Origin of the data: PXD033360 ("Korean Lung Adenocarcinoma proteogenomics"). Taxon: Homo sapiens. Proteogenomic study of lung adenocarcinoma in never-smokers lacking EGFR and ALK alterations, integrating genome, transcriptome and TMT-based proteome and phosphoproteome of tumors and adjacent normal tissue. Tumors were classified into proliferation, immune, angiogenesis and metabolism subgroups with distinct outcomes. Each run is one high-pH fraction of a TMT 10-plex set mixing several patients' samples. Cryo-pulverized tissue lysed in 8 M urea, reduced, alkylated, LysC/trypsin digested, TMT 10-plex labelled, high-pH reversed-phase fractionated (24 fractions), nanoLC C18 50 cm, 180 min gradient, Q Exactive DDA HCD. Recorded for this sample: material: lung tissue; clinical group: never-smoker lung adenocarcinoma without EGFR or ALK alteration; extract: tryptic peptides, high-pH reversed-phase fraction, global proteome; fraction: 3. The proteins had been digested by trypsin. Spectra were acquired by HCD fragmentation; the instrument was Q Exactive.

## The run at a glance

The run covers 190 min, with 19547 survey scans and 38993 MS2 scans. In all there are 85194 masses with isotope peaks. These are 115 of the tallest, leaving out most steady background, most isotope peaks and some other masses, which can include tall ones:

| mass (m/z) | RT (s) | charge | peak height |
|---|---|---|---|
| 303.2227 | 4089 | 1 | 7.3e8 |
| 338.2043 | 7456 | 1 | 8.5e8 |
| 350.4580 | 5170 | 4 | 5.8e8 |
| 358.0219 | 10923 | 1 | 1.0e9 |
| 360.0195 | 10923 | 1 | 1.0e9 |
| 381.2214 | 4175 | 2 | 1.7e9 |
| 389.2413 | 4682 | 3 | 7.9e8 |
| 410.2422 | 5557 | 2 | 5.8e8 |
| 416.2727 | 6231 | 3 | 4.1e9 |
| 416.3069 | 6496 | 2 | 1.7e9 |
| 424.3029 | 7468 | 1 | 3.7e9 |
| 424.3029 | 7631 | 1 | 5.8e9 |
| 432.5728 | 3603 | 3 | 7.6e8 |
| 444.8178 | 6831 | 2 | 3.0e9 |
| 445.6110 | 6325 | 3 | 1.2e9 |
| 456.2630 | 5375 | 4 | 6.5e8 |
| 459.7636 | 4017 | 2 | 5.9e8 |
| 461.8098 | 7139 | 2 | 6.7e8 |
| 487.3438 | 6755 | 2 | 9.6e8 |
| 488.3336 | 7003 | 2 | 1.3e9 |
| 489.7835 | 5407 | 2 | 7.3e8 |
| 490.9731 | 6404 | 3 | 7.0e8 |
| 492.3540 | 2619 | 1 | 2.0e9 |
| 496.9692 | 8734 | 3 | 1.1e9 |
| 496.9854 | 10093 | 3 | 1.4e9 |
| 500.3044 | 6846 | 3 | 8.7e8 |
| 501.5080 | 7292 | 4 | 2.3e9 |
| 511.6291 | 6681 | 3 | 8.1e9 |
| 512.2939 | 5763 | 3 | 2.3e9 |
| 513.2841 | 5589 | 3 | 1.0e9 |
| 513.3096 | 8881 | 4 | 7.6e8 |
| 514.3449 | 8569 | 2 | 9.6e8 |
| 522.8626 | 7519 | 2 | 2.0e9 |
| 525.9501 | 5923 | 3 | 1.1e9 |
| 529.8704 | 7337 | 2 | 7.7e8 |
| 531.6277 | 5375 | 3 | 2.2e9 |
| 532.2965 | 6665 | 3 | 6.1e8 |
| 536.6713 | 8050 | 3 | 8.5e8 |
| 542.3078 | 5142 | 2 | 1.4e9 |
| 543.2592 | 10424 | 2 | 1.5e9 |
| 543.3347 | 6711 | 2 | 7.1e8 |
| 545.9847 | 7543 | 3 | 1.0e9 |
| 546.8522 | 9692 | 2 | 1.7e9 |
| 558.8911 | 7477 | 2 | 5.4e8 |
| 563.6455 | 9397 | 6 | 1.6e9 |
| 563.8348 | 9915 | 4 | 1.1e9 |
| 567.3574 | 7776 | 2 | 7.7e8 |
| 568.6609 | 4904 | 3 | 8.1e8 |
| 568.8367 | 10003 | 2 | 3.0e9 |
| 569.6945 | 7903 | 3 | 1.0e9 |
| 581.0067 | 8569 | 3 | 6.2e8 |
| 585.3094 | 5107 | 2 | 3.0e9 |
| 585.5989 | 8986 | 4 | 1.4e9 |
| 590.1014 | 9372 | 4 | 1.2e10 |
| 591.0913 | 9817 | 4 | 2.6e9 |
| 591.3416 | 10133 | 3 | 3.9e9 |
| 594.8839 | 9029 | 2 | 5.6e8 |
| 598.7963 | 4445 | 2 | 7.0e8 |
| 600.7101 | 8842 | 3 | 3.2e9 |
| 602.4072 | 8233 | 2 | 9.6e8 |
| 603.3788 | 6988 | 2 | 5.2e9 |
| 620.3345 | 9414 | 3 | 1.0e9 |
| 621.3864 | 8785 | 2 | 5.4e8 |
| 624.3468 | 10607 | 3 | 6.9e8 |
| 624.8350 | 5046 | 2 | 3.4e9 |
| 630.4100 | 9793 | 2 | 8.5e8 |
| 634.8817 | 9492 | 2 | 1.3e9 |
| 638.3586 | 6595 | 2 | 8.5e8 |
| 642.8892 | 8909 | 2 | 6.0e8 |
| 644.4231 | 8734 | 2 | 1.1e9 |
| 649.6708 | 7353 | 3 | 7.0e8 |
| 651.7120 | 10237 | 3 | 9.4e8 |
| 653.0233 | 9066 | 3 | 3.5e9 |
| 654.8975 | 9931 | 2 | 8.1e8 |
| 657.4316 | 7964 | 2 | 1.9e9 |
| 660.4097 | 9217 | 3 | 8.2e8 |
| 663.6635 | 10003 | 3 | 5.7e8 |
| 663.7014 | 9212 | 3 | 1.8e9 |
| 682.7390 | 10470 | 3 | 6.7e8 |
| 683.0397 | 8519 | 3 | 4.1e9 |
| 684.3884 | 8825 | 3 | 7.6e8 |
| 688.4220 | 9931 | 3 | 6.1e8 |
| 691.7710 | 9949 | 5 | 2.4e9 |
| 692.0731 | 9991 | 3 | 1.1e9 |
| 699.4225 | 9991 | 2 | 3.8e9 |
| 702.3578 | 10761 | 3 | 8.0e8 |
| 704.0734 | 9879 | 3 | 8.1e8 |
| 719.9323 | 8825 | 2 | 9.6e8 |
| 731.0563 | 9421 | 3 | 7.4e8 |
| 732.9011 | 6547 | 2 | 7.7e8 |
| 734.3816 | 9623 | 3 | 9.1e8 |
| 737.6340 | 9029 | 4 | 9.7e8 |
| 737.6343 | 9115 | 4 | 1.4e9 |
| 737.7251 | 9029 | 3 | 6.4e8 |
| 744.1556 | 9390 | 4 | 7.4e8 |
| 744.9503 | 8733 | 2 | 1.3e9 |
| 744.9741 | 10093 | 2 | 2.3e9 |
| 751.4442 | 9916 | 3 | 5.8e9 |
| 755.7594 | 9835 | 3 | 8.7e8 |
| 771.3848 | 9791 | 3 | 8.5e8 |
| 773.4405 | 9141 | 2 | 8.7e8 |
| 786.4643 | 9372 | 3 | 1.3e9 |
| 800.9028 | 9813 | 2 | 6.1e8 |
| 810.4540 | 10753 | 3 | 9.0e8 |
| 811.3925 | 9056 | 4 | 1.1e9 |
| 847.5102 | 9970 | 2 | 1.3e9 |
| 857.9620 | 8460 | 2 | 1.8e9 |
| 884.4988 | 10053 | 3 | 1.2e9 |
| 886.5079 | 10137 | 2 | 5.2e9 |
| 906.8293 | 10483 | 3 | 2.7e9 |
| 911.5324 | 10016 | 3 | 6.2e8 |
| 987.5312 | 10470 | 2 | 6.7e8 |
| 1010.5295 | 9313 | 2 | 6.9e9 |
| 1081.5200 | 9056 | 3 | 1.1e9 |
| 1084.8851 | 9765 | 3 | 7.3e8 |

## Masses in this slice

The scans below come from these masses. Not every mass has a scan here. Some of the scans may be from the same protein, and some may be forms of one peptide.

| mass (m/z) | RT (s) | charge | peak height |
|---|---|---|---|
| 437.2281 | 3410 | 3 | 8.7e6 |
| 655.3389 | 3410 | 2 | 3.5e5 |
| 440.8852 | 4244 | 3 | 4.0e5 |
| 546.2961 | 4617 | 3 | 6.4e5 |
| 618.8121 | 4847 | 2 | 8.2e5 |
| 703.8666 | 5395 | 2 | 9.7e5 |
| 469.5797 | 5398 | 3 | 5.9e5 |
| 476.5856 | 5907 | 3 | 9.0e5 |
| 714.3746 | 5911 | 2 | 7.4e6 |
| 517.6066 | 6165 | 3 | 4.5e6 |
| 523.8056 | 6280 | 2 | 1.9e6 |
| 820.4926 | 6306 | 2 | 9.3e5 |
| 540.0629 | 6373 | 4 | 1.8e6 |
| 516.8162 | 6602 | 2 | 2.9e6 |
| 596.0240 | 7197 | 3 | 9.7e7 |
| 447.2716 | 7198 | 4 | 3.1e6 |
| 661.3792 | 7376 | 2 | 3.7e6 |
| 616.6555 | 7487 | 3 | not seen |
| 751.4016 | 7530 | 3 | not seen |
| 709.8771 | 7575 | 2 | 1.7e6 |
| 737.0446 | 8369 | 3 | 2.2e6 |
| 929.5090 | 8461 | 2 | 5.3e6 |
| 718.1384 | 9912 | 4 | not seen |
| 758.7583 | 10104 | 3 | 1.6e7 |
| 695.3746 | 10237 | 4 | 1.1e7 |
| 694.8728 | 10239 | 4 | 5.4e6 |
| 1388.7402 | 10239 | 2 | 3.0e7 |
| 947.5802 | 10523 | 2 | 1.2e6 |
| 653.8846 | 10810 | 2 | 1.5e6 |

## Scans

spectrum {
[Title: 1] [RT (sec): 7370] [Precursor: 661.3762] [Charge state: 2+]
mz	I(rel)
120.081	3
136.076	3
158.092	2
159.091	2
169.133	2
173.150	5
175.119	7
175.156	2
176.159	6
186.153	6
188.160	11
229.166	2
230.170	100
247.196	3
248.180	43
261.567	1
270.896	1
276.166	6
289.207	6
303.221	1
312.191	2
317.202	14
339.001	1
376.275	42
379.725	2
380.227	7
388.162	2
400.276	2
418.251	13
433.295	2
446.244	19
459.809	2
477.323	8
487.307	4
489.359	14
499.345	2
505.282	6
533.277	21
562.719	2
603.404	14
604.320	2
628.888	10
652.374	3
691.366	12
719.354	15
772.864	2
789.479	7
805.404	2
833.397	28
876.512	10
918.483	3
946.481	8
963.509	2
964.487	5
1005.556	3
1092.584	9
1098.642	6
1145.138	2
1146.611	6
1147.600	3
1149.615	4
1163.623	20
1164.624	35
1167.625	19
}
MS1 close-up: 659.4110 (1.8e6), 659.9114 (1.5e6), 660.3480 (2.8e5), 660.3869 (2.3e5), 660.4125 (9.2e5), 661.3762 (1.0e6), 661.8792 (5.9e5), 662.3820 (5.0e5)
Interpreted peaks: 230.170 is cleaved tag; 376.275 is y1; 833.397 is b5; 533.277 is b3; 446.244 is b2; 719.354 is b4; 489.359 is y2; 603.404 is y3; 317.202 is b1; 418.251 is a2; 876.512 is y5; 946.481 is b6; 789.479 is y4; 505.282 is a3; 289.207 is a1; 652.374 is parent-H2O²⁺; 1005.556 is y6; 918.483 is a6; 805.404 is a5; 388.162 is internal SWN; 159.091 is imm(W)
Candidates, best first:
- (+229.16)-SESWNLK(+229.16)	0.99
From: E3 ubiquitin-protein ligase TRIM21 (TRIM21, P19474)

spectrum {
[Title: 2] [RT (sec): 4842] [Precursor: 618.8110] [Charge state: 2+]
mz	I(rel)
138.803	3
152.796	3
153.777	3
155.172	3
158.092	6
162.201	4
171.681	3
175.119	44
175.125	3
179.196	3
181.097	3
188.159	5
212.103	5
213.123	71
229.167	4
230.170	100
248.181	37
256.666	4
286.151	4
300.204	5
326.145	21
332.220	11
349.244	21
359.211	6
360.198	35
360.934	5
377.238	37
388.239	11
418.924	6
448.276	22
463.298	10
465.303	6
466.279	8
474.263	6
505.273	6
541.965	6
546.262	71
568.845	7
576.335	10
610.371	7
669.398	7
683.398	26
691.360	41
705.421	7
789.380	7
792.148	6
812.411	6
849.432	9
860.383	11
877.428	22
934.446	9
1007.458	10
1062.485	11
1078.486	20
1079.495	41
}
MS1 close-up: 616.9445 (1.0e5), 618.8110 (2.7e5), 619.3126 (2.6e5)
Interpreted peaks: 230.170 is cleaved tag; 546.262 is y5; 175.119 is y1; 691.360 is b4; 377.238 is b1; 360.198 is y3; 877.428 is b6; 448.276 is b2; 349.244 is a1; 860.383 is y8; 576.335 is b3; 849.432 is a6; 934.446 is b7; 158.092 is y1-NH3; 286.151 is y2-NH3
Candidates, best first:
- (+229.16)-FAQDGEGQR	0.99
From: Filamin-B (FLNB, O75369)

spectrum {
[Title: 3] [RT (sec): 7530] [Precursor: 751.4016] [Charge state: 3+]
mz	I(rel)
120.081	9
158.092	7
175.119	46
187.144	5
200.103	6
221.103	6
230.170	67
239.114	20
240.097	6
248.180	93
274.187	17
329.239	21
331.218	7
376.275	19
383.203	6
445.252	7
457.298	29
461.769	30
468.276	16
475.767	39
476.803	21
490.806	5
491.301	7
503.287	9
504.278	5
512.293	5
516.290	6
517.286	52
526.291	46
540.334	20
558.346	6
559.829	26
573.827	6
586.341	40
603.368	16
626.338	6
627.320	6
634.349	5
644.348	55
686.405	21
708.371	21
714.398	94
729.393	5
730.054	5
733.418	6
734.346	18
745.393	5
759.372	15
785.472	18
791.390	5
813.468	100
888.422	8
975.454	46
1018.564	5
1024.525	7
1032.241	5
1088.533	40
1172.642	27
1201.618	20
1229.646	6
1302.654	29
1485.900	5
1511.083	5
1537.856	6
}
Interpreted peaks: 813.468 is b5; 714.398 is b4; 230.170 is cleaved tag; 644.348 is y6; 517.286 is b7-H2O²⁺; 175.119 is y1; 526.291 is b7²⁺; 975.454 is y9; 586.341 is b3; 1088.533 is y10; 475.767 is b6²⁺; 1302.654 is y12; 457.298 is b2; 686.405 is a4; 329.239 is b1; 1201.618 is y11; 239.114 is internal HT; 785.472 is a5; 759.372 is y7; 888.422 is y8; 445.252 is y4; 158.092 is y1-NH3; 200.103 is internal QA; 573.827 is b8-H2O²⁺; 516.290 is y5; 627.320 is y6-NH3; 221.103 is internal HT-H2O; 558.346 is a3; 745.393 is parent-H2O³⁺
Candidates, best first:
- (+229.16)-VQEQVHTLLSQ(+0.98)DQAQAAR	0.99
From: Cytoskeleton-associated protein 4 (CKAP4, Q07065)

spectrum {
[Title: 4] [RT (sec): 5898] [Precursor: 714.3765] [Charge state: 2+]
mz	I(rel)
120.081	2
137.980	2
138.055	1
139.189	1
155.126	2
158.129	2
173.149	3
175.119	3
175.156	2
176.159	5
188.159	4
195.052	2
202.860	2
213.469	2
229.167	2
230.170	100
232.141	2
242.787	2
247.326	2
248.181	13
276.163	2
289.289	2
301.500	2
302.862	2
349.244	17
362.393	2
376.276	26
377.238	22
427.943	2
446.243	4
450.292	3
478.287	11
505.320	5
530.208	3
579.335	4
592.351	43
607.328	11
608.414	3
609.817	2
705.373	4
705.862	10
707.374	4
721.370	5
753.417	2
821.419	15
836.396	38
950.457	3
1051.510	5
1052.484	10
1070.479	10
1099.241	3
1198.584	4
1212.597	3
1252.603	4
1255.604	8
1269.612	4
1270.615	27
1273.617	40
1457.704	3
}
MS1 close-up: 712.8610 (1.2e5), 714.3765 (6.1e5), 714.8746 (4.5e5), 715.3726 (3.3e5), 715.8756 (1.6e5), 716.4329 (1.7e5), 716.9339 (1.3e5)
Interpreted peaks: 230.170 is cleaved tag; 592.351 is y3; 836.396 is b5; 376.276 is y1; 377.238 is b1; 349.244 is a1; 821.419 is y5; 478.287 is b2; 607.328 is b3; 1052.484 is b7; 705.862 is parent-NH3²⁺; 505.320 is y2; 1051.510 is y7; 721.370 is b4; 707.374 is y4; 579.335 is a3; 705.373 is parent-H2O²⁺; 950.457 is y6; 450.292 is a2; 120.081 is imm(F)
Candidates, best first:
- (+229.16)-FTENDSEK(+229.16)	0.99
From: Beta-catenin-like protein 1 (CTNNBL1, Q8WYA6)

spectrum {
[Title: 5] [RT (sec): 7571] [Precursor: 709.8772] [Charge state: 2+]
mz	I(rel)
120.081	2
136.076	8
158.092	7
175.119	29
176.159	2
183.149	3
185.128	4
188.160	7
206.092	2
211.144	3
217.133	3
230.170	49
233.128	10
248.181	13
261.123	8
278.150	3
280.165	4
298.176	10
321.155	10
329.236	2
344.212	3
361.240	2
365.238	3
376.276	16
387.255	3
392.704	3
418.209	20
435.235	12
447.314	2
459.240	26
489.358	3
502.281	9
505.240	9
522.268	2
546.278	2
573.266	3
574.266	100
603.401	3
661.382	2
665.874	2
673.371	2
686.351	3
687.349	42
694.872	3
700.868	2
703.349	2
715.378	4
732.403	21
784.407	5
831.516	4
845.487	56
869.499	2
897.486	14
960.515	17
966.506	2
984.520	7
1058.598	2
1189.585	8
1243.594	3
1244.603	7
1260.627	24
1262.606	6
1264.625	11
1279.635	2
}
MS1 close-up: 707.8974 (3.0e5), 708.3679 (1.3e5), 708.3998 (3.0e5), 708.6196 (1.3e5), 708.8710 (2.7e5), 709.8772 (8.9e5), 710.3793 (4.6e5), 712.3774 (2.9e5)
Interpreted peaks: 574.266 is b4; 845.487 is y7; 230.170 is cleaved tag; 687.349 is b5; 175.119 is y1; 459.240 is b3; 732.403 is y6; 418.209 is y3-NH3; 960.515 is y8; 897.486 is b7; 435.235 is y3; 321.155 is y2-NH3; 298.176 is internal PLS; 233.128 is internal PY-CO; 505.240 is y4-NH3; 136.076 is imm(Y); 261.123 is internal PY; 158.092 is y1-NH3; 984.520 is b8; 784.407 is b6; 715.378 is y6-NH3; 280.165 is internal PLS-H2O; 183.149 is internal IP-CO; 344.212 is b2; 211.144 is internal IP; 700.868 is parent-H2O²⁺; 966.506 is b8-H2O; 522.268 is y4
Candidates, best first:
- (+229.16)-GGDDIPLSPYR	0.99
From: Filamin-B (FLNB, O75369)

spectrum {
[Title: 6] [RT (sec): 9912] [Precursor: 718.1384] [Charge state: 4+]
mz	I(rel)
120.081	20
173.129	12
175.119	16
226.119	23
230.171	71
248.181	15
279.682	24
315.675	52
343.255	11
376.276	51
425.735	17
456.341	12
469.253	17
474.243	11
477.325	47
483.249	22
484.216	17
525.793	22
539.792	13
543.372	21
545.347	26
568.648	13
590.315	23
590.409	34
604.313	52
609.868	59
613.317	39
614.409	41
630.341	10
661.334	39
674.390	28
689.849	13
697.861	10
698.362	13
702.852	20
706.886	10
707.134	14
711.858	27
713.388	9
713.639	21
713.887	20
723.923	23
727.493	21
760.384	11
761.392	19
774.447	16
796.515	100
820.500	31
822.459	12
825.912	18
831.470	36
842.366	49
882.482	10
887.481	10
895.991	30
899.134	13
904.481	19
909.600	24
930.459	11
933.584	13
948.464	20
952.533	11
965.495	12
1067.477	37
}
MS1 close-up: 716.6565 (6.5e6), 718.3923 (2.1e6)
Interpreted peaks: 230.171 is cleaved tag; 609.868 is y8²⁺; 604.313 is b8²⁺; 315.675 is b3²⁺; 376.276 is y1; 477.325 is y2; 661.334 is b9²⁺; 613.317 is b3-NH3; 831.470 is y12²⁺; 590.409 is y3; 820.500 is y5; 895.991 is y13²⁺; 674.390 is y9²⁺; 711.858 is b10²⁺; 545.347 is y7²⁺; 723.923 is y10²⁺; 483.249 is b6²⁺; 713.639 is parent-NH3⁴⁺; 120.081 is imm(F); 948.464 is b6-NH3; 702.852 is b10-H2O²⁺; 713.887 is parent-NH3⁴⁺ isotope; 761.392 is b11²⁺; 825.912 is b12²⁺; 774.447 is y11²⁺; 933.584 is y6; 539.792 is b7²⁺; 822.459 is y12-H2O²⁺; 965.495 is b6; 760.384 is b17³⁺; 952.533 is y14²⁺; 474.243 is b6-H2O²⁺; 630.341 is b3; 887.481 is y13-NH3²⁺; 713.388 is parent-H2O⁴⁺
Candidates, best first:
- (+229.16)-ERDFTSLENTVEERLTELTK(+229.16) picked at isotope +1	0.99
From: Cytoskeleton-associated protein 4 (CKAP4, Q07065)

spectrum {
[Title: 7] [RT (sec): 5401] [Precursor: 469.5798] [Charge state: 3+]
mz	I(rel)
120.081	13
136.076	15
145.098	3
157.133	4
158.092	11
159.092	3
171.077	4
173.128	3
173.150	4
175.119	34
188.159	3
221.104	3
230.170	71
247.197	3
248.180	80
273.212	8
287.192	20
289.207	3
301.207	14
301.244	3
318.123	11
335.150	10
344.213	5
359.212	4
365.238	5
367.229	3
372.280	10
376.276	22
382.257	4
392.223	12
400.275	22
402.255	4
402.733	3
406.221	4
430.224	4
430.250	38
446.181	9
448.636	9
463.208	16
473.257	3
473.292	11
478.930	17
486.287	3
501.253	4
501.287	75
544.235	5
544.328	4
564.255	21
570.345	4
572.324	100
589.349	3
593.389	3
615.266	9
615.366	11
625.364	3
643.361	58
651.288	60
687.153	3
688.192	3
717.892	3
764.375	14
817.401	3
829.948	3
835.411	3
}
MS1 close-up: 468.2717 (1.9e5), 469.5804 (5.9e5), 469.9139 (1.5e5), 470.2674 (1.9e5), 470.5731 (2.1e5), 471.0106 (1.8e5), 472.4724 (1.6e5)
Interpreted peaks: 572.324 is b4; 501.287 is b3; 230.170 is cleaved tag; 651.288 is y5; 643.361 is b5; 430.250 is b2; 175.119 is y1; 564.255 is y4; 463.208 is y3; 764.375 is y6; 301.207 is b1; 473.292 is a3; 615.366 is a5; 318.123 is y2-NH3; 158.092 is y1-NH3; 335.150 is y2; 446.181 is y3-NH3; 273.212 is a1; 544.328 is a4; 402.255 is a2; 835.411 is y7; 817.401 is y7-H2O
Candidates, best first:
- (+229.16)-AEAAALSTQC(+57.02)R	0.99
From: Epithelial splicing regulatory protein 2 (ESRP2, Q9H6T0)

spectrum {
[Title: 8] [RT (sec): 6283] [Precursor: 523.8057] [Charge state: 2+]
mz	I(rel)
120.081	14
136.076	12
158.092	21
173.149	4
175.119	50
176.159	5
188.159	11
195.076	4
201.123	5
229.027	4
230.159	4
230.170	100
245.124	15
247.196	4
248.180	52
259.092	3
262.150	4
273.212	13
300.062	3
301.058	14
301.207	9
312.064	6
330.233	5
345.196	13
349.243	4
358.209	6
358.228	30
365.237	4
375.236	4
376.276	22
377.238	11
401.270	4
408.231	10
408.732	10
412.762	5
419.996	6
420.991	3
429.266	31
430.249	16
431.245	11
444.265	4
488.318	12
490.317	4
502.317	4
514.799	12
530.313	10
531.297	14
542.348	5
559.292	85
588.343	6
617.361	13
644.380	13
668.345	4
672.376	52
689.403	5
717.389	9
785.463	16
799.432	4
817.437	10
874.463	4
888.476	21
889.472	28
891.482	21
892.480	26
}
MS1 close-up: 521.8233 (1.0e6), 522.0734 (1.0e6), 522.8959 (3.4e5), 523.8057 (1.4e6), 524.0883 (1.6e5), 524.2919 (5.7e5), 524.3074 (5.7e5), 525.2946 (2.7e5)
Interpreted peaks: 230.170 is cleaved tag; 559.292 is b3; 672.376 is b4; 175.119 is y1; 158.092 is y1-NH3; 785.463 is b5; 430.249 is b2; 245.124 is y2-NH3; 531.297 is a3; 644.380 is a4; 617.361 is y5; 273.212 is a1; 488.318 is y4; 514.799 is parent-H2O²⁺; 301.207 is b1; 358.209 is y3-NH3; 262.150 is y2; 375.236 is y3
Candidates, best first:
- (+229.16)-AEELLSR	0.60
- (+229.16)-AEEILSR	0.35
From: Phosphatidylinositol 3,4,5-trisphosphate 5-phosphatase 1 (INPP5D, Q92835) (or a close relative)

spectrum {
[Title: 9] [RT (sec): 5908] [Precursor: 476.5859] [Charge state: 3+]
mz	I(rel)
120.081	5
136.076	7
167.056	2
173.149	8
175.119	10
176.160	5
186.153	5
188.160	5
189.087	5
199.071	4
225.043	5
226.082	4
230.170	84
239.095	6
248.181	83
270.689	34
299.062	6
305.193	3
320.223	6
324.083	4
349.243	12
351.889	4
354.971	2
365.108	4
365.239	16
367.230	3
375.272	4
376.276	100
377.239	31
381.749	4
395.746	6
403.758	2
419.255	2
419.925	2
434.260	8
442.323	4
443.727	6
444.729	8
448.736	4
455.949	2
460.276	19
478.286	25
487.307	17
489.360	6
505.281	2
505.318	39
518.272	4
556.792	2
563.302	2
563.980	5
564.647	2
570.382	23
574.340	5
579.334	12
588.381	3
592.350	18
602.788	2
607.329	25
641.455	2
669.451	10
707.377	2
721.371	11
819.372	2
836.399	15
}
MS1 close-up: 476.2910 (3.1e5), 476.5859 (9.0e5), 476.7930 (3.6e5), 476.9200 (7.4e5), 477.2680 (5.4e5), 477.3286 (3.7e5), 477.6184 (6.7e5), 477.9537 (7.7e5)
The same neutral mass as scan 4, at another charge and at about the same time. Shared peaks include that scan's b2, b3, b4, b5, y1, y2, y3 and y4.
Interpreted peaks: 376.276 is y1; 230.170 is cleaved tag; 505.318 is y2; 377.239 is b1; 607.329 is b3; 478.286 is b2; 460.276 is b2-H2O; 592.350 is y3; 487.307 is y2-H2O; 836.399 is b5; 579.334 is a3; 349.243 is a1; 721.371 is b4; 574.340 is y3-H2O; 120.081 is imm(F); 819.372 is b5-NH3; 707.377 is y4
Candidates, best first:
- (+229.16)-FTENDSEK(+229.16)	0.99
From: Beta-catenin-like protein 1 (CTNNBL1, Q8WYA6)

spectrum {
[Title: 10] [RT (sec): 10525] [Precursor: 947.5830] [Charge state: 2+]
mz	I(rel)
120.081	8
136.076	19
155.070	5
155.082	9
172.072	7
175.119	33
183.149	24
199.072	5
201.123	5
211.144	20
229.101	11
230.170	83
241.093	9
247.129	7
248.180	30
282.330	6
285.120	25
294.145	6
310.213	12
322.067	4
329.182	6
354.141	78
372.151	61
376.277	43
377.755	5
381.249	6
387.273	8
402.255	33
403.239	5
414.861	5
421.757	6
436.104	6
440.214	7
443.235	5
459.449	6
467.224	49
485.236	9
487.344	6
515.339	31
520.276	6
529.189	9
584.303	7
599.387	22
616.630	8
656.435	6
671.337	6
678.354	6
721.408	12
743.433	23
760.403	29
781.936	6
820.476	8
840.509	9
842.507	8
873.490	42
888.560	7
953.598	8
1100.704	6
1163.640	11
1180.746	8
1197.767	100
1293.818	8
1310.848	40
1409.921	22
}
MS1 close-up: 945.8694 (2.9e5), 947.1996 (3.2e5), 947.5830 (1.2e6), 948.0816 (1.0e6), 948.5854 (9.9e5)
Interpreted peaks: 1197.767 is y8; 230.170 is cleaved tag; 354.141 is b4-H2O; 372.151 is b4; 467.224 is b5-H2O; 376.277 is y1; 1310.848 is y9; 285.120 is b3; 183.149 is internal LP-CO; 599.387 is y8²⁺; 1409.921 is y10; 211.144 is internal LP; 310.213 is internal VLP; 485.236 is b5; 1293.818 is y9-NH3; 1180.746 is y8-NH3; 888.560 is y5; 584.303 is b6; 172.072 is internal GN; 1100.704 is y7; 201.123 is internal SL
Candidates, best first:
- (+42.01)-AGNSLVLPIVLWGRK(+229.16)	0.90
From: WD repeat-containing protein 7 (WDR7, Q9Y4E6)

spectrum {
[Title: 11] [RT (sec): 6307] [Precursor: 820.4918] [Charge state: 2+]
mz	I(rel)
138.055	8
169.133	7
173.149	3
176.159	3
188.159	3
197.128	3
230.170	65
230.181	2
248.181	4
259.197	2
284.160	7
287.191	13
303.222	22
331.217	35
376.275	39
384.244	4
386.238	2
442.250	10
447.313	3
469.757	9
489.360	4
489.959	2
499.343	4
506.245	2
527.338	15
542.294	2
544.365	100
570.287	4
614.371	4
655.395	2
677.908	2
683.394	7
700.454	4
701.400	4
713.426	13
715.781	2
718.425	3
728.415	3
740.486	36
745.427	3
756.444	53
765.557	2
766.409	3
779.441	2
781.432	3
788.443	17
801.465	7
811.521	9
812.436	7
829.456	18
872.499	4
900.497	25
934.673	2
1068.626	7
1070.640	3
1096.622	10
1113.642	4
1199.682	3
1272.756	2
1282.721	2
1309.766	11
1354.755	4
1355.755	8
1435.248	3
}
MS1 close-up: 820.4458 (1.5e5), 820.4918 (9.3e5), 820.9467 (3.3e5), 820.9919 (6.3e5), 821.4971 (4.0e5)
Interpreted peaks: 544.365 is y3; 230.170 is cleaved tag; 376.275 is y1; 740.486 is y5; 331.217 is b1; 900.497 is b7; 303.222 is a1; 829.456 is b6; 527.338 is b3; 1309.766 is y11; 1096.622 is b9; 811.521 is y6; 284.160 is internal PVS; 801.465 is a6; 169.133 is internal PV-CO; 812.436 is b6-NH3; 1068.626 is a9; 683.394 is b5-H2O; 1113.642 is y9; 499.343 is a3; 701.400 is b5; 872.499 is a7; 614.371 is b4; 570.287 is internal PVSSQA; 447.313 is y2; 197.128 is internal PV
Candidates, best first:
- (+229.16)-TPVSSQAPVPAK(+229.16)	0.99
From: Phosphatidylinositol 3,4,5-trisphosphate 5-phosphatase 1 (INPP5D, Q92835)

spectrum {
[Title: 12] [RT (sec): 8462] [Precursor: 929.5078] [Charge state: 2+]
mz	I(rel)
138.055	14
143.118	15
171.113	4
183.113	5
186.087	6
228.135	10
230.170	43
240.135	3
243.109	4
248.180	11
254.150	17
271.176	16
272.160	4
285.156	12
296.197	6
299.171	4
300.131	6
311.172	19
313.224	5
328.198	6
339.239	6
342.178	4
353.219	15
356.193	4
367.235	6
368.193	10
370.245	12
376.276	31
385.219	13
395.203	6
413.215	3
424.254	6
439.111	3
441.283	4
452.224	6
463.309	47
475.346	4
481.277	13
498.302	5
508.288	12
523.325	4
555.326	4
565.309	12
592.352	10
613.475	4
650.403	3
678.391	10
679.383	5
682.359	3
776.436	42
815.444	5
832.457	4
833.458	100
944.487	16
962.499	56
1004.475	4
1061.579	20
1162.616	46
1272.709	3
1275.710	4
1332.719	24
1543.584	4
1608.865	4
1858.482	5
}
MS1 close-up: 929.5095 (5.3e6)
Interpreted peaks: 833.458 is y6; 962.499 is y7; 463.309 is y2; 1162.616 is y9; 230.170 is cleaved tag; 776.436 is y5; 376.276 is y1; 1332.719 is y11; 254.150 is internal GIT-H2O; 944.487 is y7-H2O; 271.176 is a4; 143.118 is internal GI-CO; 385.219 is a6; 285.156 is internal GIGG; 508.288 is b7-H2O; 565.309 is b8-H2O; 678.391 is b9-H2O; 592.352 is y3; 228.135 is internal GIG; 328.198 is a5; 395.203 is b6-H2O; 186.087 is b3; 679.383 is y4; 815.444 is y6-H2O; 1275.710 is y10; 171.113 is internal GI; 299.171 is b4; 272.160 is internal GIT; 356.193 is b5; 413.215 is b6
Candidates, best first:
- GAGIGGLGITVEGPSESK(+229.16)	0.99
From: Filamin-B (FLNB, O75369)

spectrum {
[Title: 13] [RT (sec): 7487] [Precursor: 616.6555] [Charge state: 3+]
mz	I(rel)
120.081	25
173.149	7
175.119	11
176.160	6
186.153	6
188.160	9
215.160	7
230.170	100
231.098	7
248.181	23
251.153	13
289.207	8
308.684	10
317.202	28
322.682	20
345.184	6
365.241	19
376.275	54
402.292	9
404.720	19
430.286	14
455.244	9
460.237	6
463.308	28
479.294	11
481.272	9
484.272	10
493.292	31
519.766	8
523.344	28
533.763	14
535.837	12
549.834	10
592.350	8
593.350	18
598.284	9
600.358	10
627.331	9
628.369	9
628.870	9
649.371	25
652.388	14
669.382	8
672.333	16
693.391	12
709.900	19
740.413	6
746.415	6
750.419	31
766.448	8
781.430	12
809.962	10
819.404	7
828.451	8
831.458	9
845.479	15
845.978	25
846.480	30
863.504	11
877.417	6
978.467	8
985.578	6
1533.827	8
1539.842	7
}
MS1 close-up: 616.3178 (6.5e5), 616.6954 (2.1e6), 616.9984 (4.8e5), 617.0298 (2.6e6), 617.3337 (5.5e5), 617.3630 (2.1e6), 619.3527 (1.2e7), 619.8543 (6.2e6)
Interpreted peaks: 230.170 is cleaved tag; 376.275 is y1; 523.344 is y2; 120.081 is imm(F); 672.333 is b4-NH3; 533.763 is b7²⁺; 652.388 is y3; 251.153 is b2²⁺; 781.430 is y4; 484.272 is b2-NH3; 598.284 is b8²⁺; 819.404 is b5-NH3; 345.184 is b4²⁺; 460.237 is b6-H2O²⁺
Candidates, best first:
- (+229.16)-RDMGFTEEEFK(+229.16) picked at isotope +1	0.99
From: Adenosine deaminase (ADA, P00813)

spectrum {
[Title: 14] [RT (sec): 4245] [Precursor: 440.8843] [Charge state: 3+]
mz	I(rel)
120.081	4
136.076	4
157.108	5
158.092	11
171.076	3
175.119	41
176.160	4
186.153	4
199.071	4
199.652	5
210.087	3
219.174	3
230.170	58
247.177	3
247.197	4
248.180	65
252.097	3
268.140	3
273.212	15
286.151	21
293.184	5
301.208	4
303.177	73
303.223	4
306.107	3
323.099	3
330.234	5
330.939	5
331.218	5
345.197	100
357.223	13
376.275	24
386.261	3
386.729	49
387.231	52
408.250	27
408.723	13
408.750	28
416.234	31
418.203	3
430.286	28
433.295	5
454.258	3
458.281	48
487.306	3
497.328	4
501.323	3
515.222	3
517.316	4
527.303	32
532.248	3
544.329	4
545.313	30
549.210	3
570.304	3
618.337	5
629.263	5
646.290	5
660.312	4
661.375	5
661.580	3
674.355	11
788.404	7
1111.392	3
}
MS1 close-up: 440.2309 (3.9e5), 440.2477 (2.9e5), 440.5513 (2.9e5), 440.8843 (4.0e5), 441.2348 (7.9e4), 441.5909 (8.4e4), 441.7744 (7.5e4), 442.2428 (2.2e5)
Interpreted peaks: 345.197 is b1; 303.177 is y2; 230.170 is cleaved tag; 458.281 is b2; 175.119 is y1; 527.303 is b3-H2O; 545.313 is b3; 430.286 is a2; 286.151 is y2-NH3; 158.092 is y1-NH3; 674.355 is b4; 788.404 is b5; 629.263 is y5-NH3; 157.108 is y1-H2O; 646.290 is y5; 517.316 is a3; 515.222 is y4-NH3; 418.203 is y3; 532.248 is y4
Candidates, best first:
- (+229.16)-DLSENNDQR picked at isotope +1	0.99
From: Golgi membrane protein 1 (GOLM1, Q8NBJ4)

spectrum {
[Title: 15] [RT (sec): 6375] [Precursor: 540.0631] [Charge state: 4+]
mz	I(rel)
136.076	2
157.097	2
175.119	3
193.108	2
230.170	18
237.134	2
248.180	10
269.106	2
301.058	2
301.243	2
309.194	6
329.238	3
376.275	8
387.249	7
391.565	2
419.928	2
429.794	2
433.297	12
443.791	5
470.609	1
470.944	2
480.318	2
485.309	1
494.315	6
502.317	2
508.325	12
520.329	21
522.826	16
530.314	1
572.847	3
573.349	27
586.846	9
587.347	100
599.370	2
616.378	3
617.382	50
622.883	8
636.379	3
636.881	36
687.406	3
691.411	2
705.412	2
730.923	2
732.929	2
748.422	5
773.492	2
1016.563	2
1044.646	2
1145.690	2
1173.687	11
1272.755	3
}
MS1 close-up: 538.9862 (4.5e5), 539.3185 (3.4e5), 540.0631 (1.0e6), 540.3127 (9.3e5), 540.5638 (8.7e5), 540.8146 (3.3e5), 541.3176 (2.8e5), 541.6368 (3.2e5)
Interpreted peaks: 587.347 is b7²⁺; 617.382 is y4; 636.881 is b8²⁺; 520.329 is y3; 230.170 is cleaved tag; 522.826 is b6²⁺; 433.297 is y2; 1173.687 is b7; 376.275 is y1; 387.249 is b3²⁺; 309.194 is y4²⁺; 494.315 is b5²⁺; 443.791 is b4²⁺; 748.422 is y5; 1272.755 is b8; 599.370 is y4-H2O; 705.412 is b9²⁺; 773.492 is b3; 470.944 is b9³⁺ isotope; 1044.646 is b6; 1145.690 is a7; 269.106 is internal HM; 237.134 is internal VH; 502.317 is y3-H2O; 485.309 is b5-H2O²⁺; 470.609 is b9³⁺
Candidates, best first:
- (+229.16)-K(+229.16)GEITGEVHMPSGK(+229.16)	0.99
From: Filamin-B (FLNB, O75369)

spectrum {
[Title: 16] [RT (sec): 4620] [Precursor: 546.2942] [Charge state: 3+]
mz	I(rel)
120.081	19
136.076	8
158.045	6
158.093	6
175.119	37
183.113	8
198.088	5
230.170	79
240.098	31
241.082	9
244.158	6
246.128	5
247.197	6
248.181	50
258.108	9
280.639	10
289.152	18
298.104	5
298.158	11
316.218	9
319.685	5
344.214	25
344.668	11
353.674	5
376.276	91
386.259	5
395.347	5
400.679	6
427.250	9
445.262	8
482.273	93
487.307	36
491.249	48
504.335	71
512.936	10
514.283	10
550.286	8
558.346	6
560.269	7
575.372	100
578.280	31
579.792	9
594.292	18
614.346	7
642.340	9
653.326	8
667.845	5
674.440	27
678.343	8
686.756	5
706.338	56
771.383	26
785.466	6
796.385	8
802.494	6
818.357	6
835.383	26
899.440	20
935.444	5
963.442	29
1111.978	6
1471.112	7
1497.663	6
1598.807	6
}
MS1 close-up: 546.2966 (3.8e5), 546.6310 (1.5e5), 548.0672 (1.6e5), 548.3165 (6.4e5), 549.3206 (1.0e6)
Interpreted peaks: 575.372 is y3; 376.276 is y1; 230.170 is cleaved tag; 504.335 is y2; 706.338 is b4; 491.249 is b2; 487.307 is y2-NH3; 578.280 is b3; 240.098 is internal QE-H2O; 963.442 is b6; 674.440 is y4; 835.383 is b5; 771.383 is b5-CH4SO; 344.214 is b1; 899.440 is b6-CH4SO; 514.283 is b3-CH4SO; 258.108 is internal QE; 427.250 is b2-CH4SO; 642.340 is b4-CH4SO; 316.218 is a1; 678.343 is a4; 550.286 is a3; 560.269 is b3-H2O; 785.466 is y5-NH3; 558.346 is y3-NH3; 802.494 is y5; 818.357 is b5-NH3; 244.158 is y2-NH3²⁺; 935.444 is a6
Candidates, best first:
- (+229.16)-NM(+15.99)SQEQVAQK(+229.16)	0.99
From: Nondiscriminating glutamyl-tRNA synthetase EARS2, mitochondrial (EARS2, Q5JPH6)

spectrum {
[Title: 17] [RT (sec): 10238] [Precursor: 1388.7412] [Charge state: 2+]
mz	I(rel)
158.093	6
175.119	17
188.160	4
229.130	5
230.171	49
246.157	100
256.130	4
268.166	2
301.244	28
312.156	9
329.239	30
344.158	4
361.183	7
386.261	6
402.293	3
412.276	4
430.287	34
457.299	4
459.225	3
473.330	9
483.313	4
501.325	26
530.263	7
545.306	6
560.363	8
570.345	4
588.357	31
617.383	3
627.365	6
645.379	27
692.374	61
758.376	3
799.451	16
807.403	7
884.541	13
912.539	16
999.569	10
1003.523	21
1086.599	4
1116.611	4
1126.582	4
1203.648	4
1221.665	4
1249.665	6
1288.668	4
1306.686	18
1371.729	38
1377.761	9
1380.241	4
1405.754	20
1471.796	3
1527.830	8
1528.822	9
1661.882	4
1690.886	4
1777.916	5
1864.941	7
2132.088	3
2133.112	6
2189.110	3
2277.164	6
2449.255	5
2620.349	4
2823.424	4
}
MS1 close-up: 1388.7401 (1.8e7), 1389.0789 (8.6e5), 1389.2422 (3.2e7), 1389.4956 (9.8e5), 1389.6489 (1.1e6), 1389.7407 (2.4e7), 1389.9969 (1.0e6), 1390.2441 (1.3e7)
Interpreted peaks: 246.157 is y2; 692.374 is y6; 230.171 is cleaved tag; 1371.729 is y13; 430.287 is b2; 588.357 is b4; 329.239 is b1; 301.244 is a1; 645.379 is b5; 501.325 is b3; 1003.523 is y9; 1405.754 is b13; 1306.686 is b12; 175.119 is y1; 799.451 is b7; 912.539 is b8; 884.541 is a8; 999.569 is b9; 312.156 is internal PVD; 1377.761 is a13; 1528.822 is y15 isotope; 473.330 is a3; 1527.830 is y15; 560.363 is a4; 807.403 is y7; 1864.941 is y18; 361.183 is y3; 530.263 is internal PVDFA; 545.306 is y5; 1249.665 is b11; 627.365 is b5-H2O; 158.093 is y1-NH3; 1777.916 is y17; 229.130 is y2-NH3; 483.313 is b3-H2O; 1221.665 is a11; 1690.886 is y16; 1203.648 is y11; 1116.611 is y10; 1086.599 is b10; 412.276 is b2-H2O; 256.130 is internal PAS; 1380.241 is parent-NH3²⁺; 344.158 is y3-NH3; 570.345 is b4-H2O; 1288.668 is b12-H2O; 402.293 is a2; 2189.110 is y22; 617.383 is a5; 459.225 is internal PVDF; 268.166 is internal PGL
Candidates, best first:
- (+229.16)-VTASGPGLSSYGVPASLPVDFAIDAR	0.99
From: Filamin-B (FLNB, O75369)

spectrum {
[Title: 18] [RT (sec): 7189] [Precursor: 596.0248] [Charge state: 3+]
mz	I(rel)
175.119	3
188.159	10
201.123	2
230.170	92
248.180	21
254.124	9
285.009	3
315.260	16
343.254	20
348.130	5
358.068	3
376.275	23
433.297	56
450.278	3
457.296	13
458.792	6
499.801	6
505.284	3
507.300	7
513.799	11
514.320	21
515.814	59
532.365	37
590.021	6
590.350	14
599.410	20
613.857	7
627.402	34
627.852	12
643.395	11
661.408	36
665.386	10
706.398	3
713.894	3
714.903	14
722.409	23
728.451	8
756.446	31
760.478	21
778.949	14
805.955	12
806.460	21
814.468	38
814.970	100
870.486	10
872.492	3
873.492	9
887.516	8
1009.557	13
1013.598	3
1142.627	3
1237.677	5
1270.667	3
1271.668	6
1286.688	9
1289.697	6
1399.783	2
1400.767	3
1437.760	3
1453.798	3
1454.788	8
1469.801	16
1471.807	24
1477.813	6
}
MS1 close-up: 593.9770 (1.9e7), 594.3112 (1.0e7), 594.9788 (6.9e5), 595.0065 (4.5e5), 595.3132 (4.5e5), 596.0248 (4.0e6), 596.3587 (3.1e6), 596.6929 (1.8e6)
Interpreted peaks: 230.170 is cleaved tag; 515.814 is y7²⁺; 433.297 is y2; 532.365 is y3; 661.408 is y4; 627.402 is b4; 756.446 is b5; 722.409 is y11²⁺; 376.275 is y1; 514.320 is b3; 760.478 is y5; 343.254 is b1; 599.410 is a4; 315.260 is a1; 590.350 is parent-NH3³⁺; 457.296 is b2; 1009.557 is b7-NH3; 627.852 is b9²⁺; 513.799 is b7²⁺; 643.395 is y4-H2O; 665.386 is y10²⁺; 870.486 is b6; 728.451 is a5; 507.300 is y7-NH3²⁺; 458.792 is y6²⁺; 590.021 is parent-H2O³⁺; 1237.677 is b9-NH3; 713.894 is y11-NH3²⁺; 1013.598 is y7-NH3; 505.284 is b7-NH3²⁺; 1142.627 is y8-NH3; 450.278 is y6-NH3²⁺
Candidates, best first:
- (+229.16)-LNGLENRVEVGK(+229.16)	0.99
From: Filamin-B (FLNB, O75369)

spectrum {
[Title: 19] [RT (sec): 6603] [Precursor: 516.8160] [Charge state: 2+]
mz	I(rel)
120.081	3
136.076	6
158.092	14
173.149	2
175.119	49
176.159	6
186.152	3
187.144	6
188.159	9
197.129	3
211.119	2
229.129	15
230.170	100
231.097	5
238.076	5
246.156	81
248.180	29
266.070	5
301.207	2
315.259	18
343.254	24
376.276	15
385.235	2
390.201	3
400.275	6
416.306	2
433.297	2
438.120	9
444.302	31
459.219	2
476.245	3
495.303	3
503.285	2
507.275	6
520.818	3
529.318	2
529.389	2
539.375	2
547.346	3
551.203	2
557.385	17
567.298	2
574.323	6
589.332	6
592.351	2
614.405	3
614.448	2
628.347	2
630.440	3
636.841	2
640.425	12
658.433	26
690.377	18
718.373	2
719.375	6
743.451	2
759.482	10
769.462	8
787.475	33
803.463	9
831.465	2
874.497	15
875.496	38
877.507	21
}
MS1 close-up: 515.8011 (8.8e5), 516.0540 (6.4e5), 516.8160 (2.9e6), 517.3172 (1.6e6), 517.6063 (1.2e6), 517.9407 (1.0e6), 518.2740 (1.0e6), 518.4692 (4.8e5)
Interpreted peaks: 230.170 is cleaved tag; 246.156 is y2; 175.119 is y1; 787.475 is b5; 444.302 is b2; 658.433 is b4; 343.254 is b1; 315.259 is a1; 690.377 is y6; 557.385 is b3; 229.129 is y2-NH3; 158.092 is y1-NH3; 640.425 is b4-H2O; 759.482 is a5; 769.462 is b5-H2O; 589.332 is y5; 231.097 is internal TE; 630.440 is a4; 476.245 is y4; 459.219 is y4-NH3; 529.389 is a3; 416.306 is a2; 539.375 is b3-H2O
Candidates, best first:
- (+229.16)-ITITEAR	0.60
- (+229.16)-LTLTEAR	0.35
From: Fer-1-like protein 6 (FER1L6, Q2WGJ9) (or a close relative)

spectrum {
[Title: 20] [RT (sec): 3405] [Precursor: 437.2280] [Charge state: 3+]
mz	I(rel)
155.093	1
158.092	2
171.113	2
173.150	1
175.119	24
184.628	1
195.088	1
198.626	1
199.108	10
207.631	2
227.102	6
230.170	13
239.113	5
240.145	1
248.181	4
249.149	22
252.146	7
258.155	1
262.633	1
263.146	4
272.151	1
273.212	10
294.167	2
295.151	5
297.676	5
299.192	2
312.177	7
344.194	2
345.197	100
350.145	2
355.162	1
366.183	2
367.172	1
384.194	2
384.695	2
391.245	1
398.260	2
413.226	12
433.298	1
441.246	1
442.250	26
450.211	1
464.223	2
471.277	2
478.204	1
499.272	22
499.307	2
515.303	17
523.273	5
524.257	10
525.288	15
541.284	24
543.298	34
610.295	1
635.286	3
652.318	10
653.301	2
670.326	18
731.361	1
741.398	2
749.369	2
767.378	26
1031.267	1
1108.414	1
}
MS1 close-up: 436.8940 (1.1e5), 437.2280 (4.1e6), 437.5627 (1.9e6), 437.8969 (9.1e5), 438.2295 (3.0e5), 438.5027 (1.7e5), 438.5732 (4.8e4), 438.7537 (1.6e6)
Interpreted peaks: 345.197 is b1; 543.298 is b3; 767.378 is y6; 442.250 is b2; 175.119 is y1; 541.284 is y4; 670.326 is y5; 515.303 is a3; 525.288 is b3-H2O; 230.170 is cleaved tag; 413.226 is y3; 199.108 is internal PT; 524.257 is y4-NH3; 652.318 is y5-H2O; 312.177 is y2; 227.102 is internal PE; 295.151 is y2-NH3; 523.273 is y4-H2O; 239.113 is internal TH; 158.092 is y1-NH3; 653.301 is y5-NH3; 749.369 is y6-H2O; 384.194 is y6²⁺; 171.113 is internal PT-CO; 294.167 is y2-H2O; 355.162 is internal PEQ; 262.633 is y4-NH3²⁺; 367.172 is internal QTH
Candidates, best first:
- (+229.16)-DPTPEQTHR	0.99
From: Alpha-2-antiplasmin (SERPINF2, P08697)

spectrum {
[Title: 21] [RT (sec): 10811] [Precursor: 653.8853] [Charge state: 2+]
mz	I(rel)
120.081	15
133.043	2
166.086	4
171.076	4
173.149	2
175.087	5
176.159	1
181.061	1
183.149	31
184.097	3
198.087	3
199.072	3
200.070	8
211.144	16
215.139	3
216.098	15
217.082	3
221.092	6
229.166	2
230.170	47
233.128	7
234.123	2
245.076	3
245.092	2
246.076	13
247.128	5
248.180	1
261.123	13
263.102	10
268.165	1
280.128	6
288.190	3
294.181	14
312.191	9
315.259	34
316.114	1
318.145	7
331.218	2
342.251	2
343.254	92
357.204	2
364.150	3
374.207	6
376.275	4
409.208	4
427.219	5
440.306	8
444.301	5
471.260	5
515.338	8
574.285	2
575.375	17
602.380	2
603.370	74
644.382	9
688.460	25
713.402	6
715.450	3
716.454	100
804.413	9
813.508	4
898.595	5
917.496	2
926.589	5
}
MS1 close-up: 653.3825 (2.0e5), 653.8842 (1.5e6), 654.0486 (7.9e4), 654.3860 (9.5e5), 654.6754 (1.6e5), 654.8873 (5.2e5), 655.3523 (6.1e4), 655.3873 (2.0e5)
Interpreted peaks: 716.454 is b4; 343.254 is b1; 603.370 is b3; 230.170 is cleaved tag; 315.259 is a1; 183.149 is internal LP-CO; 688.460 is a4; 575.375 is a3; 211.144 is internal LP; 120.081 is imm(F); 216.098 is internal TN; 294.181 is internal PIT-H2O; 261.123 is internal PY; 263.102 is y2-NH3; 312.191 is internal PIT; 440.306 is b2; 233.128 is internal PY-CO; 374.207 is internal PYL; 280.128 is y2; 471.260 is internal PYLP; 898.595 is a6; 926.589 is b6; 166.086 is y1; 813.508 is b5; 215.139 is internal IT; 364.150 is y3-NH3; 198.087 is internal TN-H2O; 574.285 is y5-NH3
Candidates, best first:
- (+229.16)-IPYLPITNF	0.99
From: Filamin-B (FLNB, O75369)

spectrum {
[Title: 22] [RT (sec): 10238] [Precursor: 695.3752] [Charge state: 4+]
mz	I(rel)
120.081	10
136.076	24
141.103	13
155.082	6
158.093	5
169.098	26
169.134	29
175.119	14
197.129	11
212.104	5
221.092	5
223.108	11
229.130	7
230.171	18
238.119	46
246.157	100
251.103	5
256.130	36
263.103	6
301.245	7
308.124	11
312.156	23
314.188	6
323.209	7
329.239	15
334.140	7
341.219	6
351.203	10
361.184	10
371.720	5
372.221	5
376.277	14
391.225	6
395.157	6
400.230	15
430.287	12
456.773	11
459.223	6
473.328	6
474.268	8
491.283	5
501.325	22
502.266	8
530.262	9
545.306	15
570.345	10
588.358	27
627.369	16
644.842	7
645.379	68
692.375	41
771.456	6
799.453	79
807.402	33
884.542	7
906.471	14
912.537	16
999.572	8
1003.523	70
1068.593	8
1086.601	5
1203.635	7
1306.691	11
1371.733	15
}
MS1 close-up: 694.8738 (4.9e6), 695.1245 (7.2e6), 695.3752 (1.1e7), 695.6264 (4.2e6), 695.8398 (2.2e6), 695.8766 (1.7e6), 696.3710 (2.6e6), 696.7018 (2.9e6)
Interpreted peaks: 246.157 is y2; 799.453 is b7; 1003.523 is y9; 645.379 is b5; 238.119 is internal PAS-H2O; 692.375 is y6; 256.130 is internal PAS; 807.402 is y7; 169.134 is internal VP-CO; 588.358 is b4; 169.098 is internal PA; 136.076 is imm(Y); 312.156 is internal PVD; 501.325 is b3; 230.171 is cleaved tag; 627.369 is b5-H2O; 912.537 is b8; 329.239 is b1; 1371.733 is y13; 545.306 is y5; 175.119 is y1; 906.471 is y8; 141.103 is internal PA-CO; 430.287 is b2; 223.108 is internal SY-CO; 1306.691 is b12; 308.124 is internal SYG; 197.129 is internal VP; 120.081 is imm(F); 361.184 is y3; 570.345 is b4-H2O; 530.262 is internal PVDFA; 502.266 is y9²⁺; 1068.593 is b10-H2O; 474.268 is y4; 999.572 is b9; 301.245 is a1; 884.542 is a8; 229.130 is y2-NH3; 1203.635 is y11; 334.140 is internal DFA; 395.157 is internal SSYG; 263.103 is internal DF; 155.082 is internal GP; 473.328 is a3; 459.223 is internal PVDF; 771.456 is a7; 158.093 is y1-NH3; 251.103 is internal SY; 212.104 is internal GPG; 1086.601 is b10; 221.092 is internal YG
Candidates, best first:
- (+229.16)-VTASGPGLSSYGVPASLPVDFAIDAR picked at isotope +2	0.99
From: Filamin-B (FLNB, O75369)

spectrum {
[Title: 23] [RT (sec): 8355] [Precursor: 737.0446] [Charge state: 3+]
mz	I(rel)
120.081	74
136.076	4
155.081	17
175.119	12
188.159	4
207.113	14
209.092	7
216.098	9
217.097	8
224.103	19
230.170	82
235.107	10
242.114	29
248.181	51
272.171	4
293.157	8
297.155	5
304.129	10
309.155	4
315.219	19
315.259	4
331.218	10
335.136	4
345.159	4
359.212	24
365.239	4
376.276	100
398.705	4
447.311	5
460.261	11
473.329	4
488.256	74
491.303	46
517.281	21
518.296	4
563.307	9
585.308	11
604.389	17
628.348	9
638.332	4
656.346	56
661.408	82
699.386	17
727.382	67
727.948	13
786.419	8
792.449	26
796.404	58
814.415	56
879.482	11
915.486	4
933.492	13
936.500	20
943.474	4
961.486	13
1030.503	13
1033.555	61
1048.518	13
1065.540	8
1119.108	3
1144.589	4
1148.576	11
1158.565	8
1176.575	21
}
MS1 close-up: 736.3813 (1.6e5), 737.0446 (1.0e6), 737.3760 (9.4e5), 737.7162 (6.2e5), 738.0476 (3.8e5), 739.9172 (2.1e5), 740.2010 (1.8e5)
Interpreted peaks: 376.276 is y1; 230.170 is cleaved tag; 661.408 is y4; 488.256 is b2; 120.081 is imm(F); 727.382 is b5; 1033.555 is y8; 796.404 is b6-H2O; 814.415 is b6; 656.346 is b4; 491.303 is y2; 242.114 is internal PGS; 792.449 is y5; 359.212 is b1; 517.281 is y8²⁺; 1176.575 is b9; 936.500 is y7; 224.103 is internal PGS-H2O; 604.389 is y3; 155.081 is internal PG; 699.386 is a5; 207.113 is internal SF-CO; 961.486 is b7; 1030.503 is b8-H2O; 1048.518 is b8; 933.492 is a7; 585.308 is b3; 879.482 is y6; 1148.576 is a9; 460.261 is a2; 331.218 is a1; 235.107 is internal SF; 216.098 is internal SQ; 628.348 is a4; 786.419 is a6; 217.097 is internal SF-H2O; 1158.565 is b9-H2O; 943.474 is b7-H2O; 638.332 is b4-H2O; 1144.589 is y9-NH3
Candidates, best first:
- (+229.16)-EEPAASFSQPGSMGLDK(+229.16)	0.99
From: Multiple coagulation factor deficiency protein 2 (MCFD2, Q8NI22)

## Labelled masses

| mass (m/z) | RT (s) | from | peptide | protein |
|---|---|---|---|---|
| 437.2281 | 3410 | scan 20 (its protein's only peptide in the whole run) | (+229.16)-DPTPEQTHR | SERPINF2 (rests on one peptide) |
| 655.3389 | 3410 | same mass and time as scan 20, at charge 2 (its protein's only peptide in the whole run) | (+229.16)-DPTPEQTHR | SERPINF2 (rests on one peptide) |
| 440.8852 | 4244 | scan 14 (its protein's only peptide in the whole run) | (+229.16)-DLSENNDQR picked at isotope +1 | GOLM1 (rests on one peptide) |
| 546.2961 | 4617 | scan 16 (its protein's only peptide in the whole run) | (+229.16)-NM(+15.99)SQEQVAQK(+229.16) | EARS2 (rests on one peptide) |
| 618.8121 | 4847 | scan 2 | (+229.16)-FAQDGEGQR | FLNB |
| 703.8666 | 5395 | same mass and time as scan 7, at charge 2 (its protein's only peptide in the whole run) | (+229.16)-AEAAALSTQC(+57.02)R | ESRP2 (rests on one peptide) |
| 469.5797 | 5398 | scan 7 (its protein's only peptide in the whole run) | (+229.16)-AEAAALSTQC(+57.02)R | ESRP2 (rests on one peptide) |
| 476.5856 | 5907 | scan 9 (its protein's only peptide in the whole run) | (+229.16)-FTENDSEK(+229.16) | CTNNBL1 (rests on one peptide) |
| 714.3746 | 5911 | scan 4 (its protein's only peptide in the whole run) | (+229.16)-FTENDSEK(+229.16) | CTNNBL1 (rests on one peptide) |
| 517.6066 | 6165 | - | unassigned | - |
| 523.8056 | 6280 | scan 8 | (+229.16)-AEELLSR (I or L uncertain) | INPP5D (or a close relative) |
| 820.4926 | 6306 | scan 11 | (+229.16)-TPVSSQAPVPAK(+229.16) | INPP5D |
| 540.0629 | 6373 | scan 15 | (+229.16)-K(+229.16)GEITGEVHMPSGK(+229.16) | FLNB |
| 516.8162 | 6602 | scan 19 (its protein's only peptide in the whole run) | (+229.16)-ITITEAR (I or L uncertain) | FER1L6 (or a close relative) (rests on one peptide) |
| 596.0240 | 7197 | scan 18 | (+229.16)-LNGLENRVEVGK(+229.16) | FLNB |
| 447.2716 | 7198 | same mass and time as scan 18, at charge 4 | (+229.16)-LNGLENRVEVGK(+229.16) | FLNB |
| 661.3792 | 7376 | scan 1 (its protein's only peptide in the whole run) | (+229.16)-SESWNLK(+229.16) | TRIM21 (rests on one peptide) |
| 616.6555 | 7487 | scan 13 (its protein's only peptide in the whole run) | (+229.16)-RDMGFTEEEFK(+229.16) picked at isotope +1 | ADA (rests on one peptide) |
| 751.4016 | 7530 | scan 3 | (+229.16)-VQEQVHTLLSQ(+0.98)DQAQAAR | CKAP4 |
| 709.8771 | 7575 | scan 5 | (+229.16)-GGDDIPLSPYR | FLNB |
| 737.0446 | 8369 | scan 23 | (+229.16)-EEPAASFSQPGSMGLDK(+229.16) | MCFD2 |
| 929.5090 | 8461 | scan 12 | GAGIGGLGITVEGPSESK(+229.16) | FLNB |
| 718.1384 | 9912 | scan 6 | (+229.16)-ERDFTSLENTVEERLTELTK(+229.16) picked at isotope +1 | CKAP4 |
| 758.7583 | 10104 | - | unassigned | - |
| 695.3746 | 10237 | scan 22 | (+229.16)-VTASGPGLSSYGVPASLPVDFAIDAR picked at isotope +2 | FLNB |
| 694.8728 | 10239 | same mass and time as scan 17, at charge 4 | (+229.16)-VTASGPGLSSYGVPASLPVDFAIDAR | FLNB |
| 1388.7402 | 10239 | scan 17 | (+229.16)-VTASGPGLSSYGVPASLPVDFAIDAR | FLNB |
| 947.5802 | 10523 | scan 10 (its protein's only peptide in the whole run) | (+42.01)-AGNSLVLPIVLWGRK(+229.16) | WDR7 (rests on one peptide) |
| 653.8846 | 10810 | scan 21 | (+229.16)-IPYLPITNF | FLNB |

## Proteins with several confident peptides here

- Scans 2, 5, 12, 15, 17, 18, 21 and 22: 7 peptides of Filamin-B (FLNB, O75369). These scans cover residues 153-161, 683-691, 949-960, 1355-1372, 1520-1545, 1595-1605 and 1757-1770 of its 2602 residues.
- Scans 3 and 6: 2 peptides of Cytoskeleton-associated protein 4 (CKAP4, Q07065). These scans cover residues 227-246 and 506-523 of its 602 residues.
- Scans 8 and 11: 2 peptides of Phosphatidylinositol 3,4,5-trisphosphate 5-phosphatase 1 (INPP5D, Q92835). These scans cover residues 15-21 and 1108-1119 of its 1189 residues. 1 of the peptides could also come from a close relative.